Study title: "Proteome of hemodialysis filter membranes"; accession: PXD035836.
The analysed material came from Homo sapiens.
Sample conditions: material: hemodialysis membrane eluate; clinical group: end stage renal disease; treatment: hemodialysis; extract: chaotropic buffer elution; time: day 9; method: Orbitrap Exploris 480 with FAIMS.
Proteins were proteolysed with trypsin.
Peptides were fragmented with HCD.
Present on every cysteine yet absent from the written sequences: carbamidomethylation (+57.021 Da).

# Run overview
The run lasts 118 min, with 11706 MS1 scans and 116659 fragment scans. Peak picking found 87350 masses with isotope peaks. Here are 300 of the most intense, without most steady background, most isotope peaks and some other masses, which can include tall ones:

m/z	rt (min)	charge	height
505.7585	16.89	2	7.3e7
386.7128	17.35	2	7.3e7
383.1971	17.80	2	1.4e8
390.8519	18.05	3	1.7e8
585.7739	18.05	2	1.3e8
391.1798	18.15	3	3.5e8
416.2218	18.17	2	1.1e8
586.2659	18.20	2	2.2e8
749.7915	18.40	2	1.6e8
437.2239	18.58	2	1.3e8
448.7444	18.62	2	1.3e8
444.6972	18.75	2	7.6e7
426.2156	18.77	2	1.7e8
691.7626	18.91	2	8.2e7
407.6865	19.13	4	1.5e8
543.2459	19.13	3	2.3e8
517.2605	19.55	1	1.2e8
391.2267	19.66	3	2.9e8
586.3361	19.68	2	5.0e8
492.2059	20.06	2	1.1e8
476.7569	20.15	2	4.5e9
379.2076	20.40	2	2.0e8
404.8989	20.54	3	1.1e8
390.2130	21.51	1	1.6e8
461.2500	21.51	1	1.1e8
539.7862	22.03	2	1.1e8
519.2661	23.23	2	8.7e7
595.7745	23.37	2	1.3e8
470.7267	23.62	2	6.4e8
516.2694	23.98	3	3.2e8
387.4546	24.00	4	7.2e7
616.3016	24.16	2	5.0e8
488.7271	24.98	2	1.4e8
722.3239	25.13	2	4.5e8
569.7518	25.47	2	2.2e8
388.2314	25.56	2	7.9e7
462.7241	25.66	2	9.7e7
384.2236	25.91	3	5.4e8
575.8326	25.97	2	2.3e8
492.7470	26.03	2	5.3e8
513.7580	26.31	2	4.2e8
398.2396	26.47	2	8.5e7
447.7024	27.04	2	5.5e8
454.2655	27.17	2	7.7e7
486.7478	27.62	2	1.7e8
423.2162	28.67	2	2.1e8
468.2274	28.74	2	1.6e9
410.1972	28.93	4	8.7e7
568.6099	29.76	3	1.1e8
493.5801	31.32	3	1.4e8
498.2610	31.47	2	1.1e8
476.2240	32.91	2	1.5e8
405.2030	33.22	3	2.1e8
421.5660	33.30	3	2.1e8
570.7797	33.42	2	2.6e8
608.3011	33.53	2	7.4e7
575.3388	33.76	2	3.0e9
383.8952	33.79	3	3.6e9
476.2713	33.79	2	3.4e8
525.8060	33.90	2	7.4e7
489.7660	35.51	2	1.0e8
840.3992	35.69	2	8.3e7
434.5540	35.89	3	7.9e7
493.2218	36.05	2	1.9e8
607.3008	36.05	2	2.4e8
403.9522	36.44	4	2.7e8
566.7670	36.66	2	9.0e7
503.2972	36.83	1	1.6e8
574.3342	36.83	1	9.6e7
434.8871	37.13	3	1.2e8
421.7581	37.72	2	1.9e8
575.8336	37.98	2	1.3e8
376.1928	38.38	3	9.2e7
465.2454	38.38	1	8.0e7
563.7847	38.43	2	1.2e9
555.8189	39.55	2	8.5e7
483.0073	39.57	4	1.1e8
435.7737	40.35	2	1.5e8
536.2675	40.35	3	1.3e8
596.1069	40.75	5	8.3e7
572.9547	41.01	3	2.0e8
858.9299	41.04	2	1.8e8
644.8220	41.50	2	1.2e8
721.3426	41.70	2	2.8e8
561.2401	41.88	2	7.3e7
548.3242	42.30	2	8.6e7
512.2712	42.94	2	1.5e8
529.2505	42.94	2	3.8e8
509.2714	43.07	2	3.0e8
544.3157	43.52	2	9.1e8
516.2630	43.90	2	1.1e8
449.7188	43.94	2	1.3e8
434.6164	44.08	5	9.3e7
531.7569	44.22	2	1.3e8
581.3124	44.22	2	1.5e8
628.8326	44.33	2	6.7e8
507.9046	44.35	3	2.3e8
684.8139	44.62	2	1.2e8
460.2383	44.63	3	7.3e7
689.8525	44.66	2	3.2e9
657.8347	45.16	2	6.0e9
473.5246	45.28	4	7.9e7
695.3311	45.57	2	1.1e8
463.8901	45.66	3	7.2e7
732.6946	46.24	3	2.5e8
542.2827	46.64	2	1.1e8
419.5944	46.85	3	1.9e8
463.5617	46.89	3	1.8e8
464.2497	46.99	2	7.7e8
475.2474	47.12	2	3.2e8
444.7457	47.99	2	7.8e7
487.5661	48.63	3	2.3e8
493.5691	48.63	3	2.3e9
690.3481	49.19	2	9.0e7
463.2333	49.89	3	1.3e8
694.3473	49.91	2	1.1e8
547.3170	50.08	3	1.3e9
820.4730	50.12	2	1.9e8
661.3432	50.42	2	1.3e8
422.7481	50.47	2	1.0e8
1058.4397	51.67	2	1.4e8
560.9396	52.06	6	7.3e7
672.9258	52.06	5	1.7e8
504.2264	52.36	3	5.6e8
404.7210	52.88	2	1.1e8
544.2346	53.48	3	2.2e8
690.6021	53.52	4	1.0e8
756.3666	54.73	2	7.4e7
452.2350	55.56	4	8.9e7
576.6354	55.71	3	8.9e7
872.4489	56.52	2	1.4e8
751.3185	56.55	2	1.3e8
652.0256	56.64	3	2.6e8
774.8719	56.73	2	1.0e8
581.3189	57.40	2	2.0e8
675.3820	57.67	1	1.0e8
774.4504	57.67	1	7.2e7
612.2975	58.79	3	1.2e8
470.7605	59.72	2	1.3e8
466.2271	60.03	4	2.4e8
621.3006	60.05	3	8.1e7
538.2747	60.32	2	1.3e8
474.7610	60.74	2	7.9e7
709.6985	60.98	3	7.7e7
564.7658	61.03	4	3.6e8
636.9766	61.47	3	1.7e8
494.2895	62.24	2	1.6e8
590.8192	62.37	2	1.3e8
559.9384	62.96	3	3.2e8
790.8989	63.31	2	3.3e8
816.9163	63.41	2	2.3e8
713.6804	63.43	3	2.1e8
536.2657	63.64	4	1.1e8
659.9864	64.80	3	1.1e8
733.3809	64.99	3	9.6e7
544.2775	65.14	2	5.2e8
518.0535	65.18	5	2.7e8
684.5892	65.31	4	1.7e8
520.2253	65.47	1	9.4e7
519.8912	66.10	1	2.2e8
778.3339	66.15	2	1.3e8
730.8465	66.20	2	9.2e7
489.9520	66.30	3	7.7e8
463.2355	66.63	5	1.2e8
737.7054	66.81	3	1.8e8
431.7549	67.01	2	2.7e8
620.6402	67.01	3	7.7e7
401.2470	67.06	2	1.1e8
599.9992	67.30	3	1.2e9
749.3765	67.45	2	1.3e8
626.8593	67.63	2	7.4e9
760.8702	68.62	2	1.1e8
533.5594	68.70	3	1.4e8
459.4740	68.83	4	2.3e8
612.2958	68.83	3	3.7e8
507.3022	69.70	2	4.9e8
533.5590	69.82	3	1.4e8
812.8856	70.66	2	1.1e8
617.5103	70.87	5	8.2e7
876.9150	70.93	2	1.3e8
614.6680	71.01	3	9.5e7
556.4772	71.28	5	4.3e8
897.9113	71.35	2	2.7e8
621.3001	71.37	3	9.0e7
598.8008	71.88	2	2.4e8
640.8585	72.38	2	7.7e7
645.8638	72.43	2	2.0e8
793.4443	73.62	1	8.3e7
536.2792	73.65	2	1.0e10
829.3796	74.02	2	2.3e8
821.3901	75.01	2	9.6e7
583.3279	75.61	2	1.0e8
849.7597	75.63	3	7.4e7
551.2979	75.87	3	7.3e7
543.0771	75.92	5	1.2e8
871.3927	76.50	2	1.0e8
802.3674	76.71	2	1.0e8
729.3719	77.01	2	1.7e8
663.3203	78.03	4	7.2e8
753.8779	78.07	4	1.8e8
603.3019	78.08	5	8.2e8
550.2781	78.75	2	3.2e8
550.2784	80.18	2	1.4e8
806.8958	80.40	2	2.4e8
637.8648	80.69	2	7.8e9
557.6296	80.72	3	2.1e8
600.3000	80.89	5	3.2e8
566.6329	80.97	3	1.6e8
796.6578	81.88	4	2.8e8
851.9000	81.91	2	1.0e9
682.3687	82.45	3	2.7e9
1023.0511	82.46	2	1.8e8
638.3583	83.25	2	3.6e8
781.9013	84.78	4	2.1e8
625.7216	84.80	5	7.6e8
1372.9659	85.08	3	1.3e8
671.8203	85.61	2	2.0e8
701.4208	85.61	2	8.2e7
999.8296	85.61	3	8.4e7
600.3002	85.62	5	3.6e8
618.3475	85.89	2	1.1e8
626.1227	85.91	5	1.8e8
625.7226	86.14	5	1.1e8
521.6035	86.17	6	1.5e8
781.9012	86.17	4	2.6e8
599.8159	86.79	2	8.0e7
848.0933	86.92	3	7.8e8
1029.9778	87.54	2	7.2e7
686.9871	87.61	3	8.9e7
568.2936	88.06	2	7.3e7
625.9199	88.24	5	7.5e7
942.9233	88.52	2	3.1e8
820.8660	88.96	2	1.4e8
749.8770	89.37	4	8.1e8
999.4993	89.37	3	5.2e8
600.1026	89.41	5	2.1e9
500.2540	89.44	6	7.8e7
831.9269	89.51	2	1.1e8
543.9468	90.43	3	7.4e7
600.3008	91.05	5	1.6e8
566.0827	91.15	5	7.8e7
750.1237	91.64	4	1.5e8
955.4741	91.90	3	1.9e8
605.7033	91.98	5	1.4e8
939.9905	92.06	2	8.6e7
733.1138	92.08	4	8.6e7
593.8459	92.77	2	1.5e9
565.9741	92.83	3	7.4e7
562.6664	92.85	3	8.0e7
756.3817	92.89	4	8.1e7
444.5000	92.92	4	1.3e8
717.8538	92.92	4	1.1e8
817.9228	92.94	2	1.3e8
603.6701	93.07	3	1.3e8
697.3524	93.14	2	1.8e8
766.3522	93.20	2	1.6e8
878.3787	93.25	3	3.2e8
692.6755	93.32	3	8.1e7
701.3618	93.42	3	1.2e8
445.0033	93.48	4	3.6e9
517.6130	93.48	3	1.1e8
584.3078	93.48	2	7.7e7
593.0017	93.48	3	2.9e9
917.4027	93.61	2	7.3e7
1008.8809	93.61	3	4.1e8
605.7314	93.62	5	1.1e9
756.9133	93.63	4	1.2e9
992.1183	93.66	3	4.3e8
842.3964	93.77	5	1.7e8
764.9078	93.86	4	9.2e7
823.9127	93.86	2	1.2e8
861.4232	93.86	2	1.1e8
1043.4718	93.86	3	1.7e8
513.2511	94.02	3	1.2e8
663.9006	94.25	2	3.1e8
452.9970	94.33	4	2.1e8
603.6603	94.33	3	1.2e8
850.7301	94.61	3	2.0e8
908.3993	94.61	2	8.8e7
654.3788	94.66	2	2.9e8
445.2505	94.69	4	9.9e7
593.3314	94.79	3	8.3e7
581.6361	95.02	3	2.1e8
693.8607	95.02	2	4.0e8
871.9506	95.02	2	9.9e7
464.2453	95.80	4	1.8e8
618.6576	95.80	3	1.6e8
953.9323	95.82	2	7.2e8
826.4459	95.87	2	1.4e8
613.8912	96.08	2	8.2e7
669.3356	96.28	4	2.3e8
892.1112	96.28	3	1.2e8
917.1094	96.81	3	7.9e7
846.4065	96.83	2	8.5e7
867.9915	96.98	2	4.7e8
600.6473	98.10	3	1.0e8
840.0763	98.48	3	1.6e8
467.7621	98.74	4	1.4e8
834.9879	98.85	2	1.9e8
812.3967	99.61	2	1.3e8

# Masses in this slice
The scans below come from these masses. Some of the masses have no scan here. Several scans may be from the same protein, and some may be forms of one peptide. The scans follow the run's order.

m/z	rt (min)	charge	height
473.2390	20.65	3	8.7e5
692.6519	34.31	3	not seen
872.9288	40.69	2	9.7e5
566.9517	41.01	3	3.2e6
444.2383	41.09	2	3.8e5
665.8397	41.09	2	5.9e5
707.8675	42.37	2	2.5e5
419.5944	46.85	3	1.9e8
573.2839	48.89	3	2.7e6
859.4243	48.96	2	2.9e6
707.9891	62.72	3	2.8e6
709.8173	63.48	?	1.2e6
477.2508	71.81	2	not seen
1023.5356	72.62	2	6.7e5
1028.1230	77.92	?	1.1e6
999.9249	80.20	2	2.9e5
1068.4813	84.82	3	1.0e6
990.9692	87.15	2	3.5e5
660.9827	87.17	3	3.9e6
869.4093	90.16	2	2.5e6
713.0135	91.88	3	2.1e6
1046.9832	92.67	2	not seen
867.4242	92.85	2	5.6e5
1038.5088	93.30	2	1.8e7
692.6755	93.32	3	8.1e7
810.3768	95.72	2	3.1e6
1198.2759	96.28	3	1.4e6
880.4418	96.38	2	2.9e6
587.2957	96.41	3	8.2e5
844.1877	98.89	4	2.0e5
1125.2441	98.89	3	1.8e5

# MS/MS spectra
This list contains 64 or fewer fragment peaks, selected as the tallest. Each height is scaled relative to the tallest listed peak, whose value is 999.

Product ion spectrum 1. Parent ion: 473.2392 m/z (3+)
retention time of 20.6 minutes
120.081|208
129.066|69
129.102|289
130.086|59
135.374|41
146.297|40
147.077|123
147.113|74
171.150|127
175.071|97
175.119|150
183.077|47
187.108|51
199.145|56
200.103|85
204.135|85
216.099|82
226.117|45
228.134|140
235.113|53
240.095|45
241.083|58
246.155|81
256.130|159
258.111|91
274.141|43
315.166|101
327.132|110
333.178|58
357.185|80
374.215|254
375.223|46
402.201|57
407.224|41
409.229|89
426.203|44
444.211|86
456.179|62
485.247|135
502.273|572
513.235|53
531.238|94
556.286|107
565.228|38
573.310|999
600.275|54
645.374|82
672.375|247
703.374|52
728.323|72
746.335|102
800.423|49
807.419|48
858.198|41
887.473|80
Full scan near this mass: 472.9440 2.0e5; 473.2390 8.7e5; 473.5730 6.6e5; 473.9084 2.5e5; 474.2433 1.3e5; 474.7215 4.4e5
Fragment assignments:
* 175.119 = y1
* 246.155 = y2
* 374.215 = y3
* 502.273 = y4
* 573.310 = y5
* 672.375 = y6
* 800.423 = y7
* 887.473 = y8
* 175.071 = b2
* 274.141 = b3
* 402.201 = b4
* 531.238 = b5
* 746.335 = b7
* 357.185 = y3-NH3
* 485.247 = y4-NH3
* 556.286 = y5-NH3
* 256.130 = b3-H2O
* 513.235 = b5-H2O
* 728.323 = b7-H2O
* 147.077 = a2
* 187.108 = internal SV
* 200.103 = internal AQ
* 216.099 = internal SQ
* 228.134 = internal VQ
* 258.111 = internal QE
* 315.166 = internal SVQ
* 444.211 = internal SVQE
Peptide call: SSVQESQVAQQAR
Posterior probability: 99%

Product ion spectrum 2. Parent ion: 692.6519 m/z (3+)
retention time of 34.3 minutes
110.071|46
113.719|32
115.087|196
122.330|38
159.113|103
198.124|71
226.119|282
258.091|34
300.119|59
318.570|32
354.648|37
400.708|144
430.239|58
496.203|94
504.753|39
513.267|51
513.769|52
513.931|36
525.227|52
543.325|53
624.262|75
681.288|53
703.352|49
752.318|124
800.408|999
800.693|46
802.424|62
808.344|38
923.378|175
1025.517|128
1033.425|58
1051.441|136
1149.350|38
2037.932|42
Fragment assignments:
* 430.239 = y4
* 543.325 = y5
* 703.352 = y6
* 800.408 = y7
* 400.708 = y7 2+
* 110.071 = H immonium
Peptide call: YCQEHWPFQPCLTGRP
Posterior probability: 80%
Also possible: YCQEHWFPQPCLTGRP [10%]
These differ by one swap of neighbours.

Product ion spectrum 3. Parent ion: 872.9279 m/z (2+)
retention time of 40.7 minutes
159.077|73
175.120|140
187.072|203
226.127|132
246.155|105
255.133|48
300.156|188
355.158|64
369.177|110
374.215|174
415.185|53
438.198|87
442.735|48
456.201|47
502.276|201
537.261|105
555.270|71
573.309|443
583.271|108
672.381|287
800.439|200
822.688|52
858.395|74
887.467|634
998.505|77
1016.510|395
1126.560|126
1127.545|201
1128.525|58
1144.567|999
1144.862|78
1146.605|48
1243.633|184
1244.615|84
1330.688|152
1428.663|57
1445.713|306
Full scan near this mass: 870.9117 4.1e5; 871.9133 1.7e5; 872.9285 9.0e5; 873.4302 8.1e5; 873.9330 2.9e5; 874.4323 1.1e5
Relative to scan 1, the neutral mass is about 327.15 Da heavier. Shared peaks include scan 1's y1, y2, y3, y4, y5, y6, y7 and y8. Shifted by that mass: scan 1's b5 to 858.395 (b8 here).
Fragment assignments:
* 175.120 = y1
* 246.155 = y2
* 374.215 = y3
* 502.276 = y4
* 573.309 = y5
* 672.381 = y6
* 800.439 = y7
* 887.467 = y8
* 1016.510 = y9
* 1144.567 = y10
* 1243.633 = y11
* 1330.688 = y12
* 1445.713 = y13
* 187.072 = b2
* 300.156 = b3
* 415.185 = b4
* 858.395 = b8
* 998.505 = y9-H2O
* 1126.560 = y10-H2O
* 1127.545 = y10-NH3
* 1428.663 = y13-NH3
* 583.271 = b6-H2O
* 159.077 = a2
Peptide call: DALS[Formyl]SVQESQVAQQAR
Posterior probability: 80%
Also possible: DALSS[Formyl]VQESQVAQQAR [10%]
Too few site-determining ions to place the modification firmly.

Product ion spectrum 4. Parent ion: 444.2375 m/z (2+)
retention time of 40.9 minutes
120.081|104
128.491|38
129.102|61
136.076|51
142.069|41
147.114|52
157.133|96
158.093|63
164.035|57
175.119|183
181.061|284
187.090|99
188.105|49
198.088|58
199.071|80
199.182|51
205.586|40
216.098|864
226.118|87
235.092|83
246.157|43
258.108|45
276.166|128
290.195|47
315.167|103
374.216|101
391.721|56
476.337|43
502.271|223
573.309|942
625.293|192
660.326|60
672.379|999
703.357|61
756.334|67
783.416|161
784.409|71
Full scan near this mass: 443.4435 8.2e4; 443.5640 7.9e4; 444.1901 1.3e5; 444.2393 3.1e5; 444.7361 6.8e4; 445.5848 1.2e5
Compared with scan 1, the neutral mass is about 530.24 Da lighter. Shared peaks include that scan's y1, y2, y3, y4, y5 and y6. Shifted by that mass: that scan's b7 to 216.098 (b2 here).
Fragment assignments:
* 175.119 = y1
* 246.157 = y2
* 374.216 = y3
* 502.271 = y4
* 573.309 = y5
* 672.379 = y6
* 216.098 = b2
* 315.167 = b3
* 158.093 = y1-NH3
* 783.416 = y7-NH3
* 198.088 = b2-H2O
* 199.071 = b2-NH3
* 625.293 = b6-NH3
* 188.105 = a2
Peptide call: SQVAQQAR
Posterior probability: 99%

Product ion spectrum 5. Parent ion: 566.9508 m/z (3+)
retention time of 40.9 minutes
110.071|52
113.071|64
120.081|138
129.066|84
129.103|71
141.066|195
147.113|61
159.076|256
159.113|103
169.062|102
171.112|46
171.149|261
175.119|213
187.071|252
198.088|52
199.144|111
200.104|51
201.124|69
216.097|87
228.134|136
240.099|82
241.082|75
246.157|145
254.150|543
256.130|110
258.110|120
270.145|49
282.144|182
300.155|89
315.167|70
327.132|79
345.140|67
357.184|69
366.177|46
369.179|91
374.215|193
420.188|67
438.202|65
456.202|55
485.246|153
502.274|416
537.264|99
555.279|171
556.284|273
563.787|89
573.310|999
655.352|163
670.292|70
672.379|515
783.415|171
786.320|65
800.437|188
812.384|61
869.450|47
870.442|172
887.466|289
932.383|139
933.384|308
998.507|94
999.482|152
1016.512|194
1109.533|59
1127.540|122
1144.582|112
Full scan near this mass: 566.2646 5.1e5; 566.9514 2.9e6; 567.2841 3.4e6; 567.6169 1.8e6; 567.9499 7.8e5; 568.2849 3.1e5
Fragment assignments:
* 175.119 = y1
* 246.157 = y2
* 374.215 = y3
* 502.274 = y4
* 573.310 = y5
* 672.379 = y6
* 800.437 = y7
* 887.466 = y8
* 1016.512 = y9
* 1144.582 = y10
* 187.071 = b2
* 300.155 = b3
* 369.179 = b4
* 555.279 = b6
* 812.384 = b8
* 357.184 = y3-NH3
* 485.246 = y4-NH3
* 556.284 = y5-NH3
* 655.352 = y6-NH3
* 783.415 = y7-NH3
* 869.450 = y8-H2O
* 870.442 = y8-NH3
* 998.507 = y9-H2O
* 999.482 = y9-NH3
* 1127.540 = y10-NH3
* 563.787 = y10-H2O 2+
* 169.062 = b2-H2O
* 282.144 = b3-H2O
* 438.202 = b5-H2O
* 537.264 = b6-H2O
* 159.076 = a2
* 171.112 = internal VA
* 198.088 = internal SQ-H2O
* 200.104 = internal AQ
* 216.097 = internal SQ
* 228.134 = internal VQ
* 240.099 = internal QE-H2O
* 254.150 = internal ALS[Dehydrated]
* 256.130 = internal S[Dehydrated]SV
* 258.110 = internal QE
* 270.145 = internal LS[Dehydrated]S
* 315.167 = internal SVQ
* 327.132 = internal QES-H2O
* 345.140 = internal QES
Peptide call: DALS[Dehydrated]SVQESQVAQQAR
Posterior probability: 45%
Also possible: DALSS[Dehydrated]VQESQVAQQAR [40%]; something else [15%]
Too few site-determining ions to place the modification firmly.

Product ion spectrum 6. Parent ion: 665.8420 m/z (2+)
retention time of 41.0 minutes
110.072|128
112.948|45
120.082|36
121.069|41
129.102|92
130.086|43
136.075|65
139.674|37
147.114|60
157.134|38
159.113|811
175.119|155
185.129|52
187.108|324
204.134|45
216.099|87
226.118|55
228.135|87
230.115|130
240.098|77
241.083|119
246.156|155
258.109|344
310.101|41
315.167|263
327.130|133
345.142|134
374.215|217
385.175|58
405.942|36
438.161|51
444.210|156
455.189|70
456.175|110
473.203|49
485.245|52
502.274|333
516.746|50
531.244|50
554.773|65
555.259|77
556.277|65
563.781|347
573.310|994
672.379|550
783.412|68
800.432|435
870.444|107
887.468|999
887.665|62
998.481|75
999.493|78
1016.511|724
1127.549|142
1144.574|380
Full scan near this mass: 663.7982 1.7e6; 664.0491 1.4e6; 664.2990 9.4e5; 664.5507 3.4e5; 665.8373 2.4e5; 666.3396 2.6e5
Compared with scan 1, the neutral mass is about 87.03 Da lighter. Shared peaks include scan 1's y1, y2, y3, y4, y5, y6, y7 and y8. Shifted by that mass: scan 1's b3 to 187.108 (b2 here), b4 to 315.167 (b3 here), b5 to 444.210 (b4 here).
Fragment assignments:
* 175.119 = y1
* 246.156 = y2
* 374.215 = y3
* 502.274 = y4
* 573.310 = y5
* 672.379 = y6
* 800.432 = y7
* 887.468 = y8
* 1016.511 = y9
* 1144.574 = y10
* 187.108 = b2
* 315.167 = b3
* 444.210 = b4
* 531.244 = b5
* 485.245 = y4-NH3
* 783.412 = y7-NH3
* 870.444 = y8-NH3
* 999.493 = y9-NH3
* 1127.549 = y10-NH3
* 563.781 = y10-H2O 2+
* 159.113 = a2
* 216.099 = internal SQ
* 228.135 = internal VQ
* 230.115 = internal QE-CO
* 240.098 = internal QE-H2O
* 258.109 = internal QE
* 327.130 = internal QES-H2O
* 345.142 = internal QES
* 473.203 = internal QESQ
Peptide call: SVQESQVAQQAR
Posterior probability: 99%

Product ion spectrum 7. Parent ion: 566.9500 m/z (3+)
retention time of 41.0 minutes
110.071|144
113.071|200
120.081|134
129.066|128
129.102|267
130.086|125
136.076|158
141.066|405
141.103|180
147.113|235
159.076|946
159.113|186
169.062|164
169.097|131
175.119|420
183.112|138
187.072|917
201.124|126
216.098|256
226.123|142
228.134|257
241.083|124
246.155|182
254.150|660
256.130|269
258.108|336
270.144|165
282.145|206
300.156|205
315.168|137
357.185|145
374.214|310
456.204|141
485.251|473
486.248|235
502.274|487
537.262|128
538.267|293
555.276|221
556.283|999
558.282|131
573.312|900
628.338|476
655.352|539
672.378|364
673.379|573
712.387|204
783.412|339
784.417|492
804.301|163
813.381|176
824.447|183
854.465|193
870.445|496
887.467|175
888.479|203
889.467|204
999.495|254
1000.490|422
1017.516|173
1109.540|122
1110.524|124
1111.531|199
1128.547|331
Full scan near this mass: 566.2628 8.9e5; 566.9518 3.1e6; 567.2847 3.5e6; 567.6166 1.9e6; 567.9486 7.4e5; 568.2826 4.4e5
Fragment assignments:
* 175.119 = y1
* 246.155 = y2
* 374.214 = y3
* 502.274 = y4
* 573.312 = y5
* 672.378 = y6
* 887.467 = y8
* 187.072 = b2
* 300.156 = b3
* 357.185 = y3-NH3
* 485.251 = y4-NH3
* 556.283 = y5-NH3
* 655.352 = y6-NH3
* 783.412 = y7-NH3
* 870.445 = y8-NH3
* 1109.540 = y10-NH3
* 169.062 = b2-H2O
* 282.145 = b3-H2O
* 555.276 = b6-H2O
* 159.076 = a2
* 183.112 = internal LS-H2O
* 201.124 = internal LS
* 216.098 = internal SQ
* 228.134 = internal VQ
* 315.168 = internal SVQ
Peptide call: DALSSVQE[Dehydrated]SQVAQQAR
Posterior probability: 30%
Also possible: DALS[Dehydrated]SVQESQVAQQAR [25%]; DALSS[Dehydrated]VQESQVAQQAR [25%]; something else [20%]
Too few site-determining ions to place the modification firmly.

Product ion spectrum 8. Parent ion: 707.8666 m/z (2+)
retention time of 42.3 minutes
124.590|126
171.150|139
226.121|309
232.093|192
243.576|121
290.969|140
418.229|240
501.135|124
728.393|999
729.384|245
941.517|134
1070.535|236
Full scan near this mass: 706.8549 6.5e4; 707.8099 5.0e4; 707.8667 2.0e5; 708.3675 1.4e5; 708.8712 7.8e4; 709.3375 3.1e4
Fragment assignments:
* 418.229 = y4
* 728.393 = y7
* 941.517 = y9
* 1070.535 = y10
* 232.093 = b3
Peptide call: SGSLENVPNVGVN[Deamidated]K
Posterior probability: 80%
Also possible: SGSLENVPN[Deamidated]VGVNK [5%]; something else [15%]
Too few site-determining ions to place the modification firmly.

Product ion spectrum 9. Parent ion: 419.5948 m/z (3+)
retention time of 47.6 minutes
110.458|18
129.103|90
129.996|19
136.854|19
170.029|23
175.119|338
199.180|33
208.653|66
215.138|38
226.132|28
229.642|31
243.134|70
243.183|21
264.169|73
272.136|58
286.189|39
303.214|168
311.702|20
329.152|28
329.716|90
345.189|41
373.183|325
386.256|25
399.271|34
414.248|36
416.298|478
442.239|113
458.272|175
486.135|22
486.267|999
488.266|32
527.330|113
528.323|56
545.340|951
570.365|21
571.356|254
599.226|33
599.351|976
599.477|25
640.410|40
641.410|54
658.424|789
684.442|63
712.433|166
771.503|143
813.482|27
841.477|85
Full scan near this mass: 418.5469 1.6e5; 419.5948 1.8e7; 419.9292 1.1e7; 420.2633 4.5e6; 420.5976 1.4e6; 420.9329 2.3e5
Fragment assignments:
* 175.119 = y1
* 303.214 = y2
* 416.298 = y3
* 208.653 = y3 2+
* 545.340 = y4
* 658.424 = y5
* 329.716 = y5 2+
* 771.503 = y6
* 386.256 = y6 2+
* 286.189 = y2-NH3
* 399.271 = y3-NH3
* 527.330 = y4-H2O
* 264.169 = y4-H2O 2+
* 640.410 = y5-H2O
* 215.138 = internal EL-CO
* 243.134 = internal EL
Peptide call: LKN[Deamidated]ELLEIKR
Posterior probability: 55%
Also possible: LKNELLEIKR selected as M+1 [30%]; something else [15%]
The extra dalton could be deamidation or an isotope peak.

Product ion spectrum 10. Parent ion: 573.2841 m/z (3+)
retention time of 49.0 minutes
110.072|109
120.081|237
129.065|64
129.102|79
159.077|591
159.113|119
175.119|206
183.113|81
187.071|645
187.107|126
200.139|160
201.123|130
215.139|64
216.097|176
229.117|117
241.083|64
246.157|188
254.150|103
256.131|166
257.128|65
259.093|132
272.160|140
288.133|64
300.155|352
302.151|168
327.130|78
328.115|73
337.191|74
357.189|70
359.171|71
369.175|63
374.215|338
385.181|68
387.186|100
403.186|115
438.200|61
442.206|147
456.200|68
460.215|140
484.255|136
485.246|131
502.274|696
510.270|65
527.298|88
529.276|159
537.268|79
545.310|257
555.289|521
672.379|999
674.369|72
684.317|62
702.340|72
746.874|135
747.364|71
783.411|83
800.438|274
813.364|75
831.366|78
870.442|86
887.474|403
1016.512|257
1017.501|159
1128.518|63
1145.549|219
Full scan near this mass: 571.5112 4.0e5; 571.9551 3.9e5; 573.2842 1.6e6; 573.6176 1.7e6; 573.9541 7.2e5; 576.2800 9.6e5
Compared with scan 1, this peptide measures about 300.13 Da heavier. Recurring here: scan 1's y1, y2, y3, y4, y6, y7 and y8. Moved by the same mass: that scan's b5 to 831.366 (b8 here).
Fragment assignments:
* 175.119 = y1
* 246.157 = y2
* 374.215 = y3
* 502.274 = y4
* 672.379 = y6
* 800.438 = y7
* 887.474 = y8
* 1016.512 = y9
* 187.071 = b2
* 300.155 = b3
* 387.186 = b4
* 831.366 = b8
* 357.189 = y3-NH3
* 485.246 = y4-NH3
* 783.411 = y7-NH3
* 870.442 = y8-NH3
* 369.175 = b4-H2O
* 684.317 = b7-H2O
* 813.364 = b8-H2O
* 159.077 = a2
* 272.160 = a3
* 159.113 = internal SV-CO
* 183.113 = internal LS-H2O
* 187.107 = internal SV
* 201.123 = internal LS
* 216.097 = internal SQ
* 229.117 = internal VQ[Deamidated]
* 241.083 = internal Q[Deamidated]E-H2O
* 259.093 = internal Q[Deamidated]E
* 403.186 = internal SSVQ[Deamidated]
Peptide call: DALSSVQ[Deamidated]ESQVAQQAR
Posterior probability: 98%

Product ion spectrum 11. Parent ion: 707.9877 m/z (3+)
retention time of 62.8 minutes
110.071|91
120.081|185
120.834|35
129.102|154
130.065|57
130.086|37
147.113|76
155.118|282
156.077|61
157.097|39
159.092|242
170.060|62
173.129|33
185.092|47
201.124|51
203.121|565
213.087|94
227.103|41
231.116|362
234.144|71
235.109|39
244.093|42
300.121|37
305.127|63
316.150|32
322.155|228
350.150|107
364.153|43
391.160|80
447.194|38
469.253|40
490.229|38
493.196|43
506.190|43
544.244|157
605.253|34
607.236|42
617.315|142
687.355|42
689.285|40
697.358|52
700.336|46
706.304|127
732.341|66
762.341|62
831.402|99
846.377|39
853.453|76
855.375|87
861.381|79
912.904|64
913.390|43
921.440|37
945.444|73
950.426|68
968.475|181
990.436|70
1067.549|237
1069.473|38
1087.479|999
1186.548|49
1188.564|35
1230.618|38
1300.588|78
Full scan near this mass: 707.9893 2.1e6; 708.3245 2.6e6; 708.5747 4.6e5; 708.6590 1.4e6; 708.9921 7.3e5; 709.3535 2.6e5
Fragment assignments:
* 156.077 = y1
* 617.315 = y5
* 732.341 = y6
* 861.381 = y7
* 990.436 = y8
* 1087.479 = y9
* 544.244 = y9 2+
* 1186.548 = y10
* 1300.588 = y11
* 231.116 = b2
* 1069.473 = y9-H2O
* 203.121 = a2
* 173.129 = internal VT-CO
* 201.124 = internal VT
* 227.103 = internal PE
* 244.093 = internal EN
* 316.150 = internal VTD
* 364.153 = internal TDF
* 391.160 = internal FEN
* 447.194 = internal MVTD
* 490.229 = internal FENV
* 493.196 = internal TDFE
* 506.190 = internal DFEN
* 110.071 = H immonium
* 120.081 = F immonium
Peptide call: VMVTDFENVPEEDGTRFH
Posterior probability: 99%

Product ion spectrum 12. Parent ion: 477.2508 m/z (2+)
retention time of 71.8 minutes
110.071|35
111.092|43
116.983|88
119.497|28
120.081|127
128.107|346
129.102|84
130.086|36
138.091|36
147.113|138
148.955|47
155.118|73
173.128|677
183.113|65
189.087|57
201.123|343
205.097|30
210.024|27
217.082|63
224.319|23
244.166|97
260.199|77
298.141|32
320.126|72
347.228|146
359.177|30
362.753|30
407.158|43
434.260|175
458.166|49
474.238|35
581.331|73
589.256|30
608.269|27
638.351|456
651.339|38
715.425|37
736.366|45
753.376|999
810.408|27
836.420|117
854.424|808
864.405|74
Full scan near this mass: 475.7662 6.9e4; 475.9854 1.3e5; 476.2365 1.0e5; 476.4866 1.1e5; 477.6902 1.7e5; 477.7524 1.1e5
Fragment assignments:
* 147.113 = y1
* 260.199 = y2
* 347.228 = y3
* 434.260 = y4
* 581.331 = y5
* 638.351 = y6
* 753.376 = y7
* 854.424 = y8
* 201.123 = b2
* 129.102 = y1-H2O
* 130.086 = y1-NH3
* 836.420 = y8-H2O
* 183.113 = b2-H2O
* 298.141 = b3-H2O
* 589.256 = b6-H2O
* 173.128 = a2
* 189.087 = internal TD-CO
* 205.097 = internal GF
* 217.082 = internal TD
* 320.126 = internal DGF
* 407.158 = internal DGFS
* 120.081 = F immonium
Peptide call: VTDGFSSLK
Posterior probability: 99%

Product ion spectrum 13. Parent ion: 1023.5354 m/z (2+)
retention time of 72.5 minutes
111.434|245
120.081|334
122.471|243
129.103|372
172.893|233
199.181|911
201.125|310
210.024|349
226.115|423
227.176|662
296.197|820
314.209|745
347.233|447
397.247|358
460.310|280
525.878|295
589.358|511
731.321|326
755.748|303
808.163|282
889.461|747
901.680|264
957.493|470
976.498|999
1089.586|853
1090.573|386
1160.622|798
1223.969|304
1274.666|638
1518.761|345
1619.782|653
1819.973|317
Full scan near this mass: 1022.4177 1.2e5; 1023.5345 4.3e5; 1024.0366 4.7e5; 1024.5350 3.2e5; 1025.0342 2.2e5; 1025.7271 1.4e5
Fragment assignments:
* 347.233 = y3
* 460.310 = y4
* 589.358 = y5
* 889.461 = y8
* 976.498 = y9
* 1089.586 = y10
* 1160.622 = y11
* 1274.666 = y12
* 1619.782 = y15
* 227.176 = b2
* 314.209 = b3
* 957.493 = b9
* 129.103 = y1-H2O
* 296.197 = b3-H2O
* 199.181 = a2
* 201.125 = internal IS
Peptide call: LISLTDENALSGNEELTVK
Posterior probability: 99%

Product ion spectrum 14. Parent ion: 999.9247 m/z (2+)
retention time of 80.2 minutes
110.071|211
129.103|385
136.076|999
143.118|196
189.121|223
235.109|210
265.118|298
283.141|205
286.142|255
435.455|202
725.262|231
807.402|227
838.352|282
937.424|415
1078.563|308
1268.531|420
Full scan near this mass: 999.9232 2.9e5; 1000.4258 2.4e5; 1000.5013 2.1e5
Fragment assignments:
* 189.121 = y2
* 725.262 = b6
* 838.352 = b7
* 937.424 = b8
* 1268.531 = b11
* 235.109 = internal YA
* 265.118 = internal TY
* 110.071 = H immonium
* 136.076 = Y immonium
Peptide call: GNDDHWIVDTDYDTYAV
Posterior probability: 90%

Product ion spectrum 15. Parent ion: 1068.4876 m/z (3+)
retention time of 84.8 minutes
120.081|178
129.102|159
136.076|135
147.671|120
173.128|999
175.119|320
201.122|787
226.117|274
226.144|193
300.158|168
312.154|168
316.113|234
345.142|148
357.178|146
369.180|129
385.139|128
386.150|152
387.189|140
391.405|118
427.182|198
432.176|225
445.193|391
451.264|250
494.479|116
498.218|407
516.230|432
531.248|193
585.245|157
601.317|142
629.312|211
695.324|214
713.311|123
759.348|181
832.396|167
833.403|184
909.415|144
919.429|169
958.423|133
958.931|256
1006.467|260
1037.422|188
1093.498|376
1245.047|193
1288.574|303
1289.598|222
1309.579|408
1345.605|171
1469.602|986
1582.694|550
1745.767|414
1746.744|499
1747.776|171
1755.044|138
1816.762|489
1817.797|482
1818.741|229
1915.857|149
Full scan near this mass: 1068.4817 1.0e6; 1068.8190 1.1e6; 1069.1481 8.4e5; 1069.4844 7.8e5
Fragment assignments:
* 175.119 = y1
* 451.264 = y3
* 695.324 = y5
* 832.396 = y6
* 919.429 = y7
* 1006.467 = y8
* 1093.498 = y9
* 1309.579 = y11
* 1469.602 = y12
* 1582.694 = y13
* 1745.767 = y14
* 1816.762 = y15
* 1915.857 = y16
* 958.423 = y16 2+
* 201.122 = b2
* 445.193 = b4
* 516.230 = b5
* 629.312 = b6
* 1288.574 = b12
* 312.154 = b3-H2O
* 427.182 = b4-H2O
* 498.218 = b5-H2O
* 173.128 = a2
* 601.317 = a6
* 300.158 = internal DAL
* 316.113 = internal EDA
* 345.142 = internal SQE
* 357.178 = internal QEV
* 387.189 = internal DALS
* 432.176 = internal SSQE
* 136.076 = Y immonium
* 958.931 = y16 2+ isotope
Peptide call: SLEDALSSQEVEVAYICSESSSHEDYIR
Posterior probability: 99%

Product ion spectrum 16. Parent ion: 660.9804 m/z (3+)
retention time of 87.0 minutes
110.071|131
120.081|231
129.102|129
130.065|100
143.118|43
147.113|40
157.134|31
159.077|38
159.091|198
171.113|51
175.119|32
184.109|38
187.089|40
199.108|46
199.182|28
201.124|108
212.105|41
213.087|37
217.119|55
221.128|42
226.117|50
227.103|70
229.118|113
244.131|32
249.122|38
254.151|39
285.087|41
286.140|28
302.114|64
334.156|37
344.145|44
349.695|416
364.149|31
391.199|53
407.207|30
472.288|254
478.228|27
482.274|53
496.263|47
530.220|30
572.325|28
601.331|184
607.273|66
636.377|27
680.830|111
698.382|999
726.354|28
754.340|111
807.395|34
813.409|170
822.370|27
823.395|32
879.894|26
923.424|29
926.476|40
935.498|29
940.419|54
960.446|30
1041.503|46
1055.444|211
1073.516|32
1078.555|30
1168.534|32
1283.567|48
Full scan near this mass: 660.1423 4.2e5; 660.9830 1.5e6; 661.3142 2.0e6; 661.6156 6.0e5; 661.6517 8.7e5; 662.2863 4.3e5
Fragment assignments:
* 217.119 = y2
* 472.288 = y4
* 601.331 = y5
* 698.382 = y6
* 349.695 = y6 2+
* 813.409 = y7
* 407.207 = y7 2+
* 1041.503 = y9
* 244.131 = b2
* 391.199 = b3
* 478.228 = b4
* 607.273 = b5
* 754.340 = b6
* 940.419 = b7
* 1055.444 = b8
* 1168.534 = b9
* 1283.567 = b10
* 199.108 = y2-H2O
* 226.117 = b2-H2O
* 227.103 = b2-NH3
* 201.124 = internal DL-CO
* 213.087 = internal DP
* 229.118 = internal DL
* 302.114 = internal WD
* 334.156 = internal FW
* 344.145 = internal DLD
* 364.149 = internal FSE
* 482.274 = internal PEVR
* 530.220 = internal WDLD
* 120.081 = F immonium
* 159.091 = W immonium
Peptide call: DKFSEFWDLDPEVRPT
Posterior probability: 99%

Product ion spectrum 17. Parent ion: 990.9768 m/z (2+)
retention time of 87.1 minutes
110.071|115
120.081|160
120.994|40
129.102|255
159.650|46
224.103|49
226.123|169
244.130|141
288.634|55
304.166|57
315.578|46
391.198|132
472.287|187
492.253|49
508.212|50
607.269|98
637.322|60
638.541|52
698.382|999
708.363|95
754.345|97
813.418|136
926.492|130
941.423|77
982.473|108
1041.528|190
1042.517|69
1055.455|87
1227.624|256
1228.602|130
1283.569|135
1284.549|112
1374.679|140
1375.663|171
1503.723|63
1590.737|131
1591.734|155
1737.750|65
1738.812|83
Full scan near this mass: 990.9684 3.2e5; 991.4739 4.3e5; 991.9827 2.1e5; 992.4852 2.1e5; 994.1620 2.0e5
Same neutral mass as scan 16, at another charge and at about the same time. The peaks in common include scan 16's b3, b5, b6, b8, b10, y4, y6 and y7.
Fragment assignments:
* 472.287 = y4
* 698.382 = y6
* 813.418 = y7
* 926.492 = y8
* 1041.528 = y9
* 1227.624 = y10
* 1374.679 = y11
* 1503.723 = y12
* 1590.737 = y13
* 244.130 = b2
* 391.198 = b3
* 607.269 = b5
* 754.345 = b6
* 1055.455 = b8
* 1283.569 = b10
* 226.123 = b2-H2O
* 1591.734 = b13-NH3
* 982.473 = precursor-NH3 2+
* 120.081 = F immonium
Peptide call: DKFSEFWDLDPEVRPT
Posterior probability: 99%

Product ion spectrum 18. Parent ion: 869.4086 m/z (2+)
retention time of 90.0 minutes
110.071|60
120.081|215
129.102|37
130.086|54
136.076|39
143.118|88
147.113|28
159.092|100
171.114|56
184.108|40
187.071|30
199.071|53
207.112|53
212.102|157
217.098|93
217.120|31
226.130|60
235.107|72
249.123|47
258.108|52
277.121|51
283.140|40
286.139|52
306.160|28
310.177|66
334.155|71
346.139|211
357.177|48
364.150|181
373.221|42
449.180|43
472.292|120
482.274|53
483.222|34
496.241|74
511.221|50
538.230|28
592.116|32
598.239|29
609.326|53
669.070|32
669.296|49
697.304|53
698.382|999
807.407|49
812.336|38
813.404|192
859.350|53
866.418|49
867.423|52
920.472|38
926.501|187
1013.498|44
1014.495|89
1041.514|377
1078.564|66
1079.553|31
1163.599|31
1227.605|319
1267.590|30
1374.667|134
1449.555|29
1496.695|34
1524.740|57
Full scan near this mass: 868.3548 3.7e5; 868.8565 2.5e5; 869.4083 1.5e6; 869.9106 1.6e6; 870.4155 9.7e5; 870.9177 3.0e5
Compared with scan 16, this peptide measures about 243.12 Da lighter. Shared peaks include that scan's y2, y4, y6, y7 and y9. Shifted by that mass: that scan's b4 to 235.107 (b2 here), b5 to 364.150 (b3 here), b6 to 511.221 (b4 here), b7 to 697.304 (b5 here), b8 to 812.336 (b6 here).
Fragment assignments:
* 217.120 = y2
* 373.221 = y3
* 472.292 = y4
* 698.382 = y6
* 813.404 = y7
* 926.501 = y8
* 1041.514 = y9
* 1227.605 = y10
* 1374.667 = y11
* 235.107 = b2
* 364.150 = b3
* 511.221 = b4
* 697.304 = b5
* 812.336 = b6
* 217.098 = b2-H2O
* 346.139 = b3-H2O
* 207.112 = a2
* 249.123 = internal EF-CO
* 277.121 = internal EF
* 306.160 = internal FW-CO
* 334.155 = internal FW
* 482.274 = internal PEVR
* 120.081 = F immonium
* 159.092 = W immonium
Peptide call: FSEFWDLDPEVRPT
Posterior probability: 99%

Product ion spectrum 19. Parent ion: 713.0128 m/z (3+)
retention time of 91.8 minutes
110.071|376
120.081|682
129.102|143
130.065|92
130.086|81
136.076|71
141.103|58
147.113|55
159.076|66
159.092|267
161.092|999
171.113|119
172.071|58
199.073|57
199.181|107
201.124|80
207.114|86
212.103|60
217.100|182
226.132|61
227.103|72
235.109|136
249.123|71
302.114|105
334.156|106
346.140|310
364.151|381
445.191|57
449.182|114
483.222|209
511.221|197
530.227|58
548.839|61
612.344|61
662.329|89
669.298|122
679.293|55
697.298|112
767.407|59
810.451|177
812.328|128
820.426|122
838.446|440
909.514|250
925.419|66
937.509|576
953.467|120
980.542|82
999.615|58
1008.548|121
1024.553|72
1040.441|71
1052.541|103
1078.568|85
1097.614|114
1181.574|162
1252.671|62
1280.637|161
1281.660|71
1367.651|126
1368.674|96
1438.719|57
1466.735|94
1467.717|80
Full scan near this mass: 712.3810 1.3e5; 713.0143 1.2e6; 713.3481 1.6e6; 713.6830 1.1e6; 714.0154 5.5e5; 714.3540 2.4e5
Compared with scan 18, this peptide measures about 399.21 Da heavier. The peaks in common include scan 18's b2, b3, b4, b5 and b6. Moved by the same mass: that scan's y6 to 1097.614 (y11 here).
Fragment assignments:
* 161.092 = y2
* 1097.614 = y11
* 235.109 = b2
* 364.151 = b3
* 511.221 = b4
* 697.298 = b5
* 812.328 = b6
* 925.419 = b7
* 1040.441 = b8
* 217.100 = b2-H2O
* 346.140 = b3-H2O
* 679.293 = b5-H2O
* 207.114 = a2
* 483.222 = a4
* 449.182 = internal FWD
* 530.227 = internal WDLD
* 120.081 = F immonium
* 159.092 = W immonium
Peptide call: FSEFWDLDPEVRPTSAVAA
Posterior probability: 90%

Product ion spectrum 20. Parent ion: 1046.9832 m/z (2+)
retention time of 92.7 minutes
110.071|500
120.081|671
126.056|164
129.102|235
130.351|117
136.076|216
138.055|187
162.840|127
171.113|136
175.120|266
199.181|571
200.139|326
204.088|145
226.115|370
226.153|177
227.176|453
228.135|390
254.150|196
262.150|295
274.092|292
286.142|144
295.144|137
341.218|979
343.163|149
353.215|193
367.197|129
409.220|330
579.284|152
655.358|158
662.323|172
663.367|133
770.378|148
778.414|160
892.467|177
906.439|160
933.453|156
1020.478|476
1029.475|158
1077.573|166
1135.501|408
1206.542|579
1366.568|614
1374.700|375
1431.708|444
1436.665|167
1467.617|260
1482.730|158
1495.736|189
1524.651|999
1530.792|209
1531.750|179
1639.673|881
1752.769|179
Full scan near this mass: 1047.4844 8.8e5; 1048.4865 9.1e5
Fragment assignments:
* 175.120 = y1
* 262.150 = y2
* 409.220 = y3
* 655.358 = y5
* 770.378 = y6
* 933.453 = y7
* 1020.478 = y8
* 1135.501 = y9
* 1206.542 = y10
* 1366.568 = y11
* 1467.617 = y12
* 1524.651 = y13
* 1639.673 = y14
* 1752.769 = y15
* 227.176 = b2
* 341.218 = b3
* 199.181 = a2
* 200.139 = internal LN-CO
* 228.135 = internal LN
* 286.142 = internal LDG
* 343.163 = internal NLD
* 120.081 = F immonium
* 136.076 = Y immonium
Peptide call: LLNLDGTCADSYS[Formyl]FVFSR
Posterior probability: 90%

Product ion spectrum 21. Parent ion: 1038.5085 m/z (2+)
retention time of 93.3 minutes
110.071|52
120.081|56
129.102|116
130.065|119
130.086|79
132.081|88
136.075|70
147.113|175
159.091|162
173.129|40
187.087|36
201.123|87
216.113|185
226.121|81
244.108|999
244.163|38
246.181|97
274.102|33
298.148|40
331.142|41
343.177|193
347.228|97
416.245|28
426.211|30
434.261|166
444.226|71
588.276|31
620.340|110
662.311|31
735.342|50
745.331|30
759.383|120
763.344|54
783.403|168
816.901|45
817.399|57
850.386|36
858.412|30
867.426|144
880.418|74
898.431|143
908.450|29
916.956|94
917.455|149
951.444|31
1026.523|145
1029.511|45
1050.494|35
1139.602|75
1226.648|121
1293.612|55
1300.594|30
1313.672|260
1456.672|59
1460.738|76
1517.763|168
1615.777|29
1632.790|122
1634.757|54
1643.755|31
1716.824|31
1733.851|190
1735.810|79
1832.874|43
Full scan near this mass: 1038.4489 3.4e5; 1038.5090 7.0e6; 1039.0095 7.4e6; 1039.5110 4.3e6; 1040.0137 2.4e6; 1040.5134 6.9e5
Fragment assignments:
* 147.113 = y1
* 246.181 = y2
* 347.228 = y3
* 434.261 = y4
* 620.340 = y5
* 783.403 = y6
* 898.431 = y7
* 1026.523 = y8
* 1139.602 = y9
* 1226.648 = y10
* 1313.672 = y11
* 1460.738 = y12
* 1517.763 = y13
* 759.383 = y13 2+
* 1632.790 = y14
* 816.901 = y14 2+
* 1733.851 = y15
* 867.426 = y15 2+
* 916.956 = y16 2+
* 244.108 = b2
* 343.177 = b3
* 444.226 = b4
* 763.344 = b7
* 1050.494 = b10
* 1293.612 = b12
* 1456.672 = b13
* 129.102 = y1-H2O
* 130.086 = y1-NH3
* 416.245 = y4-H2O
* 880.418 = y7-H2O
* 1615.777 = y14-NH3
* 1716.824 = y15-NH3
* 858.412 = y15-H2O 2+
* 908.450 = y16-NH3 2+
* 426.211 = b4-H2O
* 745.331 = b7-H2O
* 216.113 = a2
* 735.342 = a7
* 1029.511 = precursor-H2O 2+
* 173.129 = internal VT-CO
* 201.123 = internal VT
* 274.102 = internal TDG
* 120.081 = F immonium
* 136.075 = Y immonium
* 159.091 = W immonium
* 817.399 = y14 2+ isotope
* 917.455 = y16 2+ isotope
Peptide call: GWVTDGFSSLKDYWSTVK
Posterior probability: 99%

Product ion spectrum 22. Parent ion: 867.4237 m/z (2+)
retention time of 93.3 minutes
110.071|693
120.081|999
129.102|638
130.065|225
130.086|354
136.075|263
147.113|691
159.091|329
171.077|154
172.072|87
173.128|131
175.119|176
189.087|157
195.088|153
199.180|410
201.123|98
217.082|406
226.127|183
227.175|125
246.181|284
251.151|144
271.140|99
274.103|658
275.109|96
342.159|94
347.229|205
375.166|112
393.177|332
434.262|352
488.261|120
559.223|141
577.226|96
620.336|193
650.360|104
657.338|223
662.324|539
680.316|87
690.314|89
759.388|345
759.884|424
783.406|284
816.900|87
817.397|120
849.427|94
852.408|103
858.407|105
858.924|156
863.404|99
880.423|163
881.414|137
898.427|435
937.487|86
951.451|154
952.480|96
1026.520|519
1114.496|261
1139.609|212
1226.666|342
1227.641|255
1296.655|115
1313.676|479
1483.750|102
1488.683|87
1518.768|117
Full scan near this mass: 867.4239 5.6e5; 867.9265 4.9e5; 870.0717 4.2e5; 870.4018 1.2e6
Relative to scan 21, the neutral mass is about 342.17 Da lighter. Recurring here: that scan's y6, y7, y8, y9, y10, y11, y13 2+ and y14 2+. Shifted by that mass: that scan's b12 to 951.451 (b9 here), b13 to 1114.496 (b10 here).
Fragment assignments:
* 147.113 = y1
* 246.181 = y2
* 347.229 = y3
* 434.262 = y4
* 620.336 = y5
* 783.406 = y6
* 898.427 = y7
* 1026.520 = y8
* 1139.609 = y9
* 1226.666 = y10
* 1313.676 = y11
* 657.338 = y11 2+
* 759.388 = y13 2+
* 816.900 = y14 2+
* 217.082 = b2
* 274.103 = b3
* 951.451 = b9
* 1114.496 = b10
* 1488.683 = b13
* 129.102 = y1-H2O
* 130.086 = y1-NH3
* 880.423 = y7-H2O
* 881.414 = y7-NH3
* 1296.655 = y11-NH3
* 577.226 = b6-H2O
* 690.314 = b7-H2O
* 189.087 = a2
* 858.407 = precursor-H2O 2+
* 858.924 = precursor-NH3 2+
* 173.128 = internal SL-CO
* 201.123 = internal SL
* 375.166 = internal WST
* 120.081 = F immonium
* 136.075 = Y immonium
* 159.091 = W immonium
* 759.884 = y13 2+ isotope
* 817.397 = y14 2+ isotope
Peptide call: TDGFSSLKDYWSTVK
Posterior probability: 99%

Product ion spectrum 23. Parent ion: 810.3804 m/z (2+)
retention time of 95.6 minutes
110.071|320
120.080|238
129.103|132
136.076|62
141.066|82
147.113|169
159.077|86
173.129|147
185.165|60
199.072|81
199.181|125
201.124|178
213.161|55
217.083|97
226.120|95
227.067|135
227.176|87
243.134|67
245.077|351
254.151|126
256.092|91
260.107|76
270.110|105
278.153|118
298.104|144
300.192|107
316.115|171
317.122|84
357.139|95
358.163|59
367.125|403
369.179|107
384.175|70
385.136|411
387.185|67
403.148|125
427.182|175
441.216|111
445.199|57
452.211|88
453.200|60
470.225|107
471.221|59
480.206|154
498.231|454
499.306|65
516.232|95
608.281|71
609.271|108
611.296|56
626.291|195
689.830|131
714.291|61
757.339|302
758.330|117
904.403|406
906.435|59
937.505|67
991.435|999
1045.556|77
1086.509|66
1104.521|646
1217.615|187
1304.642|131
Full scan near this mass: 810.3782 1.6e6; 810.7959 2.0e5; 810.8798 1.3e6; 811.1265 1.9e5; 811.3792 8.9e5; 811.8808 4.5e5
Fragment assignments:
* 147.113 = y1
* 278.153 = y2
* 441.216 = y3
* 498.231 = y4
* 626.291 = y5
* 757.339 = y6
* 904.403 = y7
* 991.435 = y8
* 1104.521 = y9
* 1217.615 = y10
* 1304.642 = y11
* 245.077 = b2
* 316.115 = b3
* 403.148 = b4
* 516.232 = b5
* 129.103 = y1-H2O
* 609.271 = y5-NH3
* 1086.509 = y9-H2O
* 227.067 = b2-H2O
* 298.104 = b3-H2O
* 385.136 = b4-H2O
* 611.296 = b6-H2O
* 217.083 = a2
* 141.066 = internal AS-H2O
* 159.077 = internal AS
* 173.129 = internal SL-CO
* 199.181 = internal LL-CO
* 201.124 = internal SL
* 227.176 = internal LL
* 260.107 = internal MQ
* 387.185 = internal DASL
* 120.080 = F immonium
* 136.076 = Y immonium
Peptide call: EDASLLSFMQGYMK
Posterior probability: 99%

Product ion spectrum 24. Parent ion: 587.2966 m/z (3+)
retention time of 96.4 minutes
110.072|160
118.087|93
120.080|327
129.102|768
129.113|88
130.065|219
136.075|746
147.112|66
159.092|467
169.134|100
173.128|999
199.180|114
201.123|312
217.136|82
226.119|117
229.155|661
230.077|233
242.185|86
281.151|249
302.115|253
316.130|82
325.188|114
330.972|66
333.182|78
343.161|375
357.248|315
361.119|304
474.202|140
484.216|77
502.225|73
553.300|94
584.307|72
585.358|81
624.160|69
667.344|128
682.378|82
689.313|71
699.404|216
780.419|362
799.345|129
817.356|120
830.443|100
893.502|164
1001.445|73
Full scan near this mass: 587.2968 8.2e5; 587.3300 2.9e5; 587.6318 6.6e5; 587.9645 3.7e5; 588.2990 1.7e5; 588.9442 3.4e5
Fragment assignments:
* 229.155 = y2
* 357.248 = y3
* 585.358 = y5
* 699.404 = y6
* 830.443 = y7
* 201.123 = b2
* 502.225 = b4
* 817.356 = b6
* 682.378 = y6-NH3
* 484.216 = b4-H2O
* 799.345 = b6-H2O
* 173.128 = a2
* 343.161 = internal NDI
* 361.119 = internal MND
* 474.202 = internal LMND
* 159.092 = W immonium
Peptide call: TVWDWELMNDIKPI
Posterior probability: 99%

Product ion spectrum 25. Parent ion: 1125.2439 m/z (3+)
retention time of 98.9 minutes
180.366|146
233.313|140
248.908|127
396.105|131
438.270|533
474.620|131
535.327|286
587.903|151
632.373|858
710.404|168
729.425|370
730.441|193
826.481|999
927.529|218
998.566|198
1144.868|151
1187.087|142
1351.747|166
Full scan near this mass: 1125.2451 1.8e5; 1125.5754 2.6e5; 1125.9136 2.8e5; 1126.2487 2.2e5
Fragment assignments:
* 438.270 = y4
* 535.327 = y5
* 632.373 = y6
* 729.425 = y7
* 826.481 = y8
* 927.529 = y9
* 998.566 = y10
Peptide call: IMTTLSVLLGVDLGSMDEEEEIATPPPPPPPK
Posterior probability: 60%
Also possible: something else [40%]

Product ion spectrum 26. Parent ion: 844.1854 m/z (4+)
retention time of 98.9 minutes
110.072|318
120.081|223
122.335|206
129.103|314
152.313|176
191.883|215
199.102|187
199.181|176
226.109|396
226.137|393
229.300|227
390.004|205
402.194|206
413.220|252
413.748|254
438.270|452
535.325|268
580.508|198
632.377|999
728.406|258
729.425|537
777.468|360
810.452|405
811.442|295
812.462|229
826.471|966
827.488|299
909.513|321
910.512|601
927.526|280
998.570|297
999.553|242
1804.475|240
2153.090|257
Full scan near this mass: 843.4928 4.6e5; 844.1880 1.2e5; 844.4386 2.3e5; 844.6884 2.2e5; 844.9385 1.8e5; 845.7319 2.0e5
Fragment assignments:
* 438.270 = y4
* 535.325 = y5
* 632.377 = y6
* 729.425 = y7
* 826.471 = y8
* 413.748 = y8 2+
* 927.526 = y9
* 998.570 = y10
* 129.103 = y1-H2O
* 909.513 = y9-H2O
* 910.512 = y9-NH3
* 728.406 = b7-H2O
Peptide call: IMTTLSVLLGVDLGSMDEEEEIATPPPPPPPK
Posterior probability: 60%
Also possible: something else [40%]

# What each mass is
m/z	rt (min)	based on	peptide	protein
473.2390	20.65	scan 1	SSVQESQVAQQAR	APOC3
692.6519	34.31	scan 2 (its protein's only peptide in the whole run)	YCQEHWPFQPCLTGRP (uncertain)	TEX48, if the peptide is right (rests on one peptide)
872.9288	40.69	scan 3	DALS[Formyl]SVQESQVAQQAR (site uncertain)	APOC3
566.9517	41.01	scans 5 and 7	DALS[Dehydrated]SVQESQVAQQAR (site uncertain)	APOC3
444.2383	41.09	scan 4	SQVAQQAR	APOC3
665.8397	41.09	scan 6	SVQESQVAQQAR	APOC3
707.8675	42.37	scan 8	SGSLENVPNVGVN[Deamidated]K (site uncertain)	BLVRA
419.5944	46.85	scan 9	LKN[Deamidated]ELLEIKR (uncertain)	SYTL4
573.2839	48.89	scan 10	DALSSVQ[Deamidated]ESQVAQQAR	APOC3
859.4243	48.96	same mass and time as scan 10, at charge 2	DALSSVQ[Deamidated]ESQVAQQAR	APOC3
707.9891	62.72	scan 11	VMVTDFENVPEEDGTRFH	PCSK9
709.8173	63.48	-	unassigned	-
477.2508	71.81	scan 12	VTDGFSSLK	APOC3
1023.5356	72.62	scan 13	LISLTDENALSGNEELTVK	HSP90B1
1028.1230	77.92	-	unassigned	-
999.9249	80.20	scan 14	GNDDHWIVDTDYDTYAV	RBP4
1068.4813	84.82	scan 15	SLEDALSSQEVEVAYICSESSSHEDYIR	BLVRA
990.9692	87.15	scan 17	DKFSEFWDLDPEVRPT	APOC3
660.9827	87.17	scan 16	DKFSEFWDLDPEVRPT	APOC3
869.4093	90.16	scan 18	FSEFWDLDPEVRPT	APOC3
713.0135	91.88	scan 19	FSEFWDLDPEVRPTSAVAA	APOC3
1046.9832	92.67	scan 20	LLNLDGTCADSYS[Formyl]FVFSR	RBP4
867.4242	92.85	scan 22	TDGFSSLKDYWSTVK	APOC3
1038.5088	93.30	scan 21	GWVTDGFSSLKDYWSTVK	APOC3
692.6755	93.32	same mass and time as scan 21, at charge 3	GWVTDGFSSLKDYWSTVK	APOC3
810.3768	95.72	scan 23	EDASLLSFMQGYMK	APOC3
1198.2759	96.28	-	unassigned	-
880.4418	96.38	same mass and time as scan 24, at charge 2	TVWDWELMNDIKPI	HSP90B1
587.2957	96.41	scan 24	TVWDWELMNDIKPI	HSP90B1
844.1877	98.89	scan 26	IMTTLSVLLGVDLGSMDEEEEIATPPPPPPPK (uncertain)	STIP1, if the peptide is right
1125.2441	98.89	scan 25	IMTTLSVLLGVDLGSMDEEEEIATPPPPPPPK (uncertain)	STIP1, if the peptide is right

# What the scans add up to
- Scans 1, 3, 4, 5, 6, 7, 10, 12, 16, 17, 18, 19, 21, 22 and 23: 11 peptides of Apolipoprotein C-III (APOC3, P02656). These scans cover residues 24-37 and 45-99 of its 99 residues.
- Scans 8 and 15: 2 peptides of Biliverdin reductase A (BLVRA, P53004). These scans cover residues 58-85 and 235-248 of its 296 residues.
- Scans 13 and 24: 2 peptides of Endoplasmin (HSP90B1, P14625). These scans cover residues 117-135 and 329-342 of its 803 residues.
- Scans 14 and 20: 2 peptides of Retinol-binding protein 4 (RBP4, P02753). These scans cover residues 118-134 and 140-157 of its 201 residues.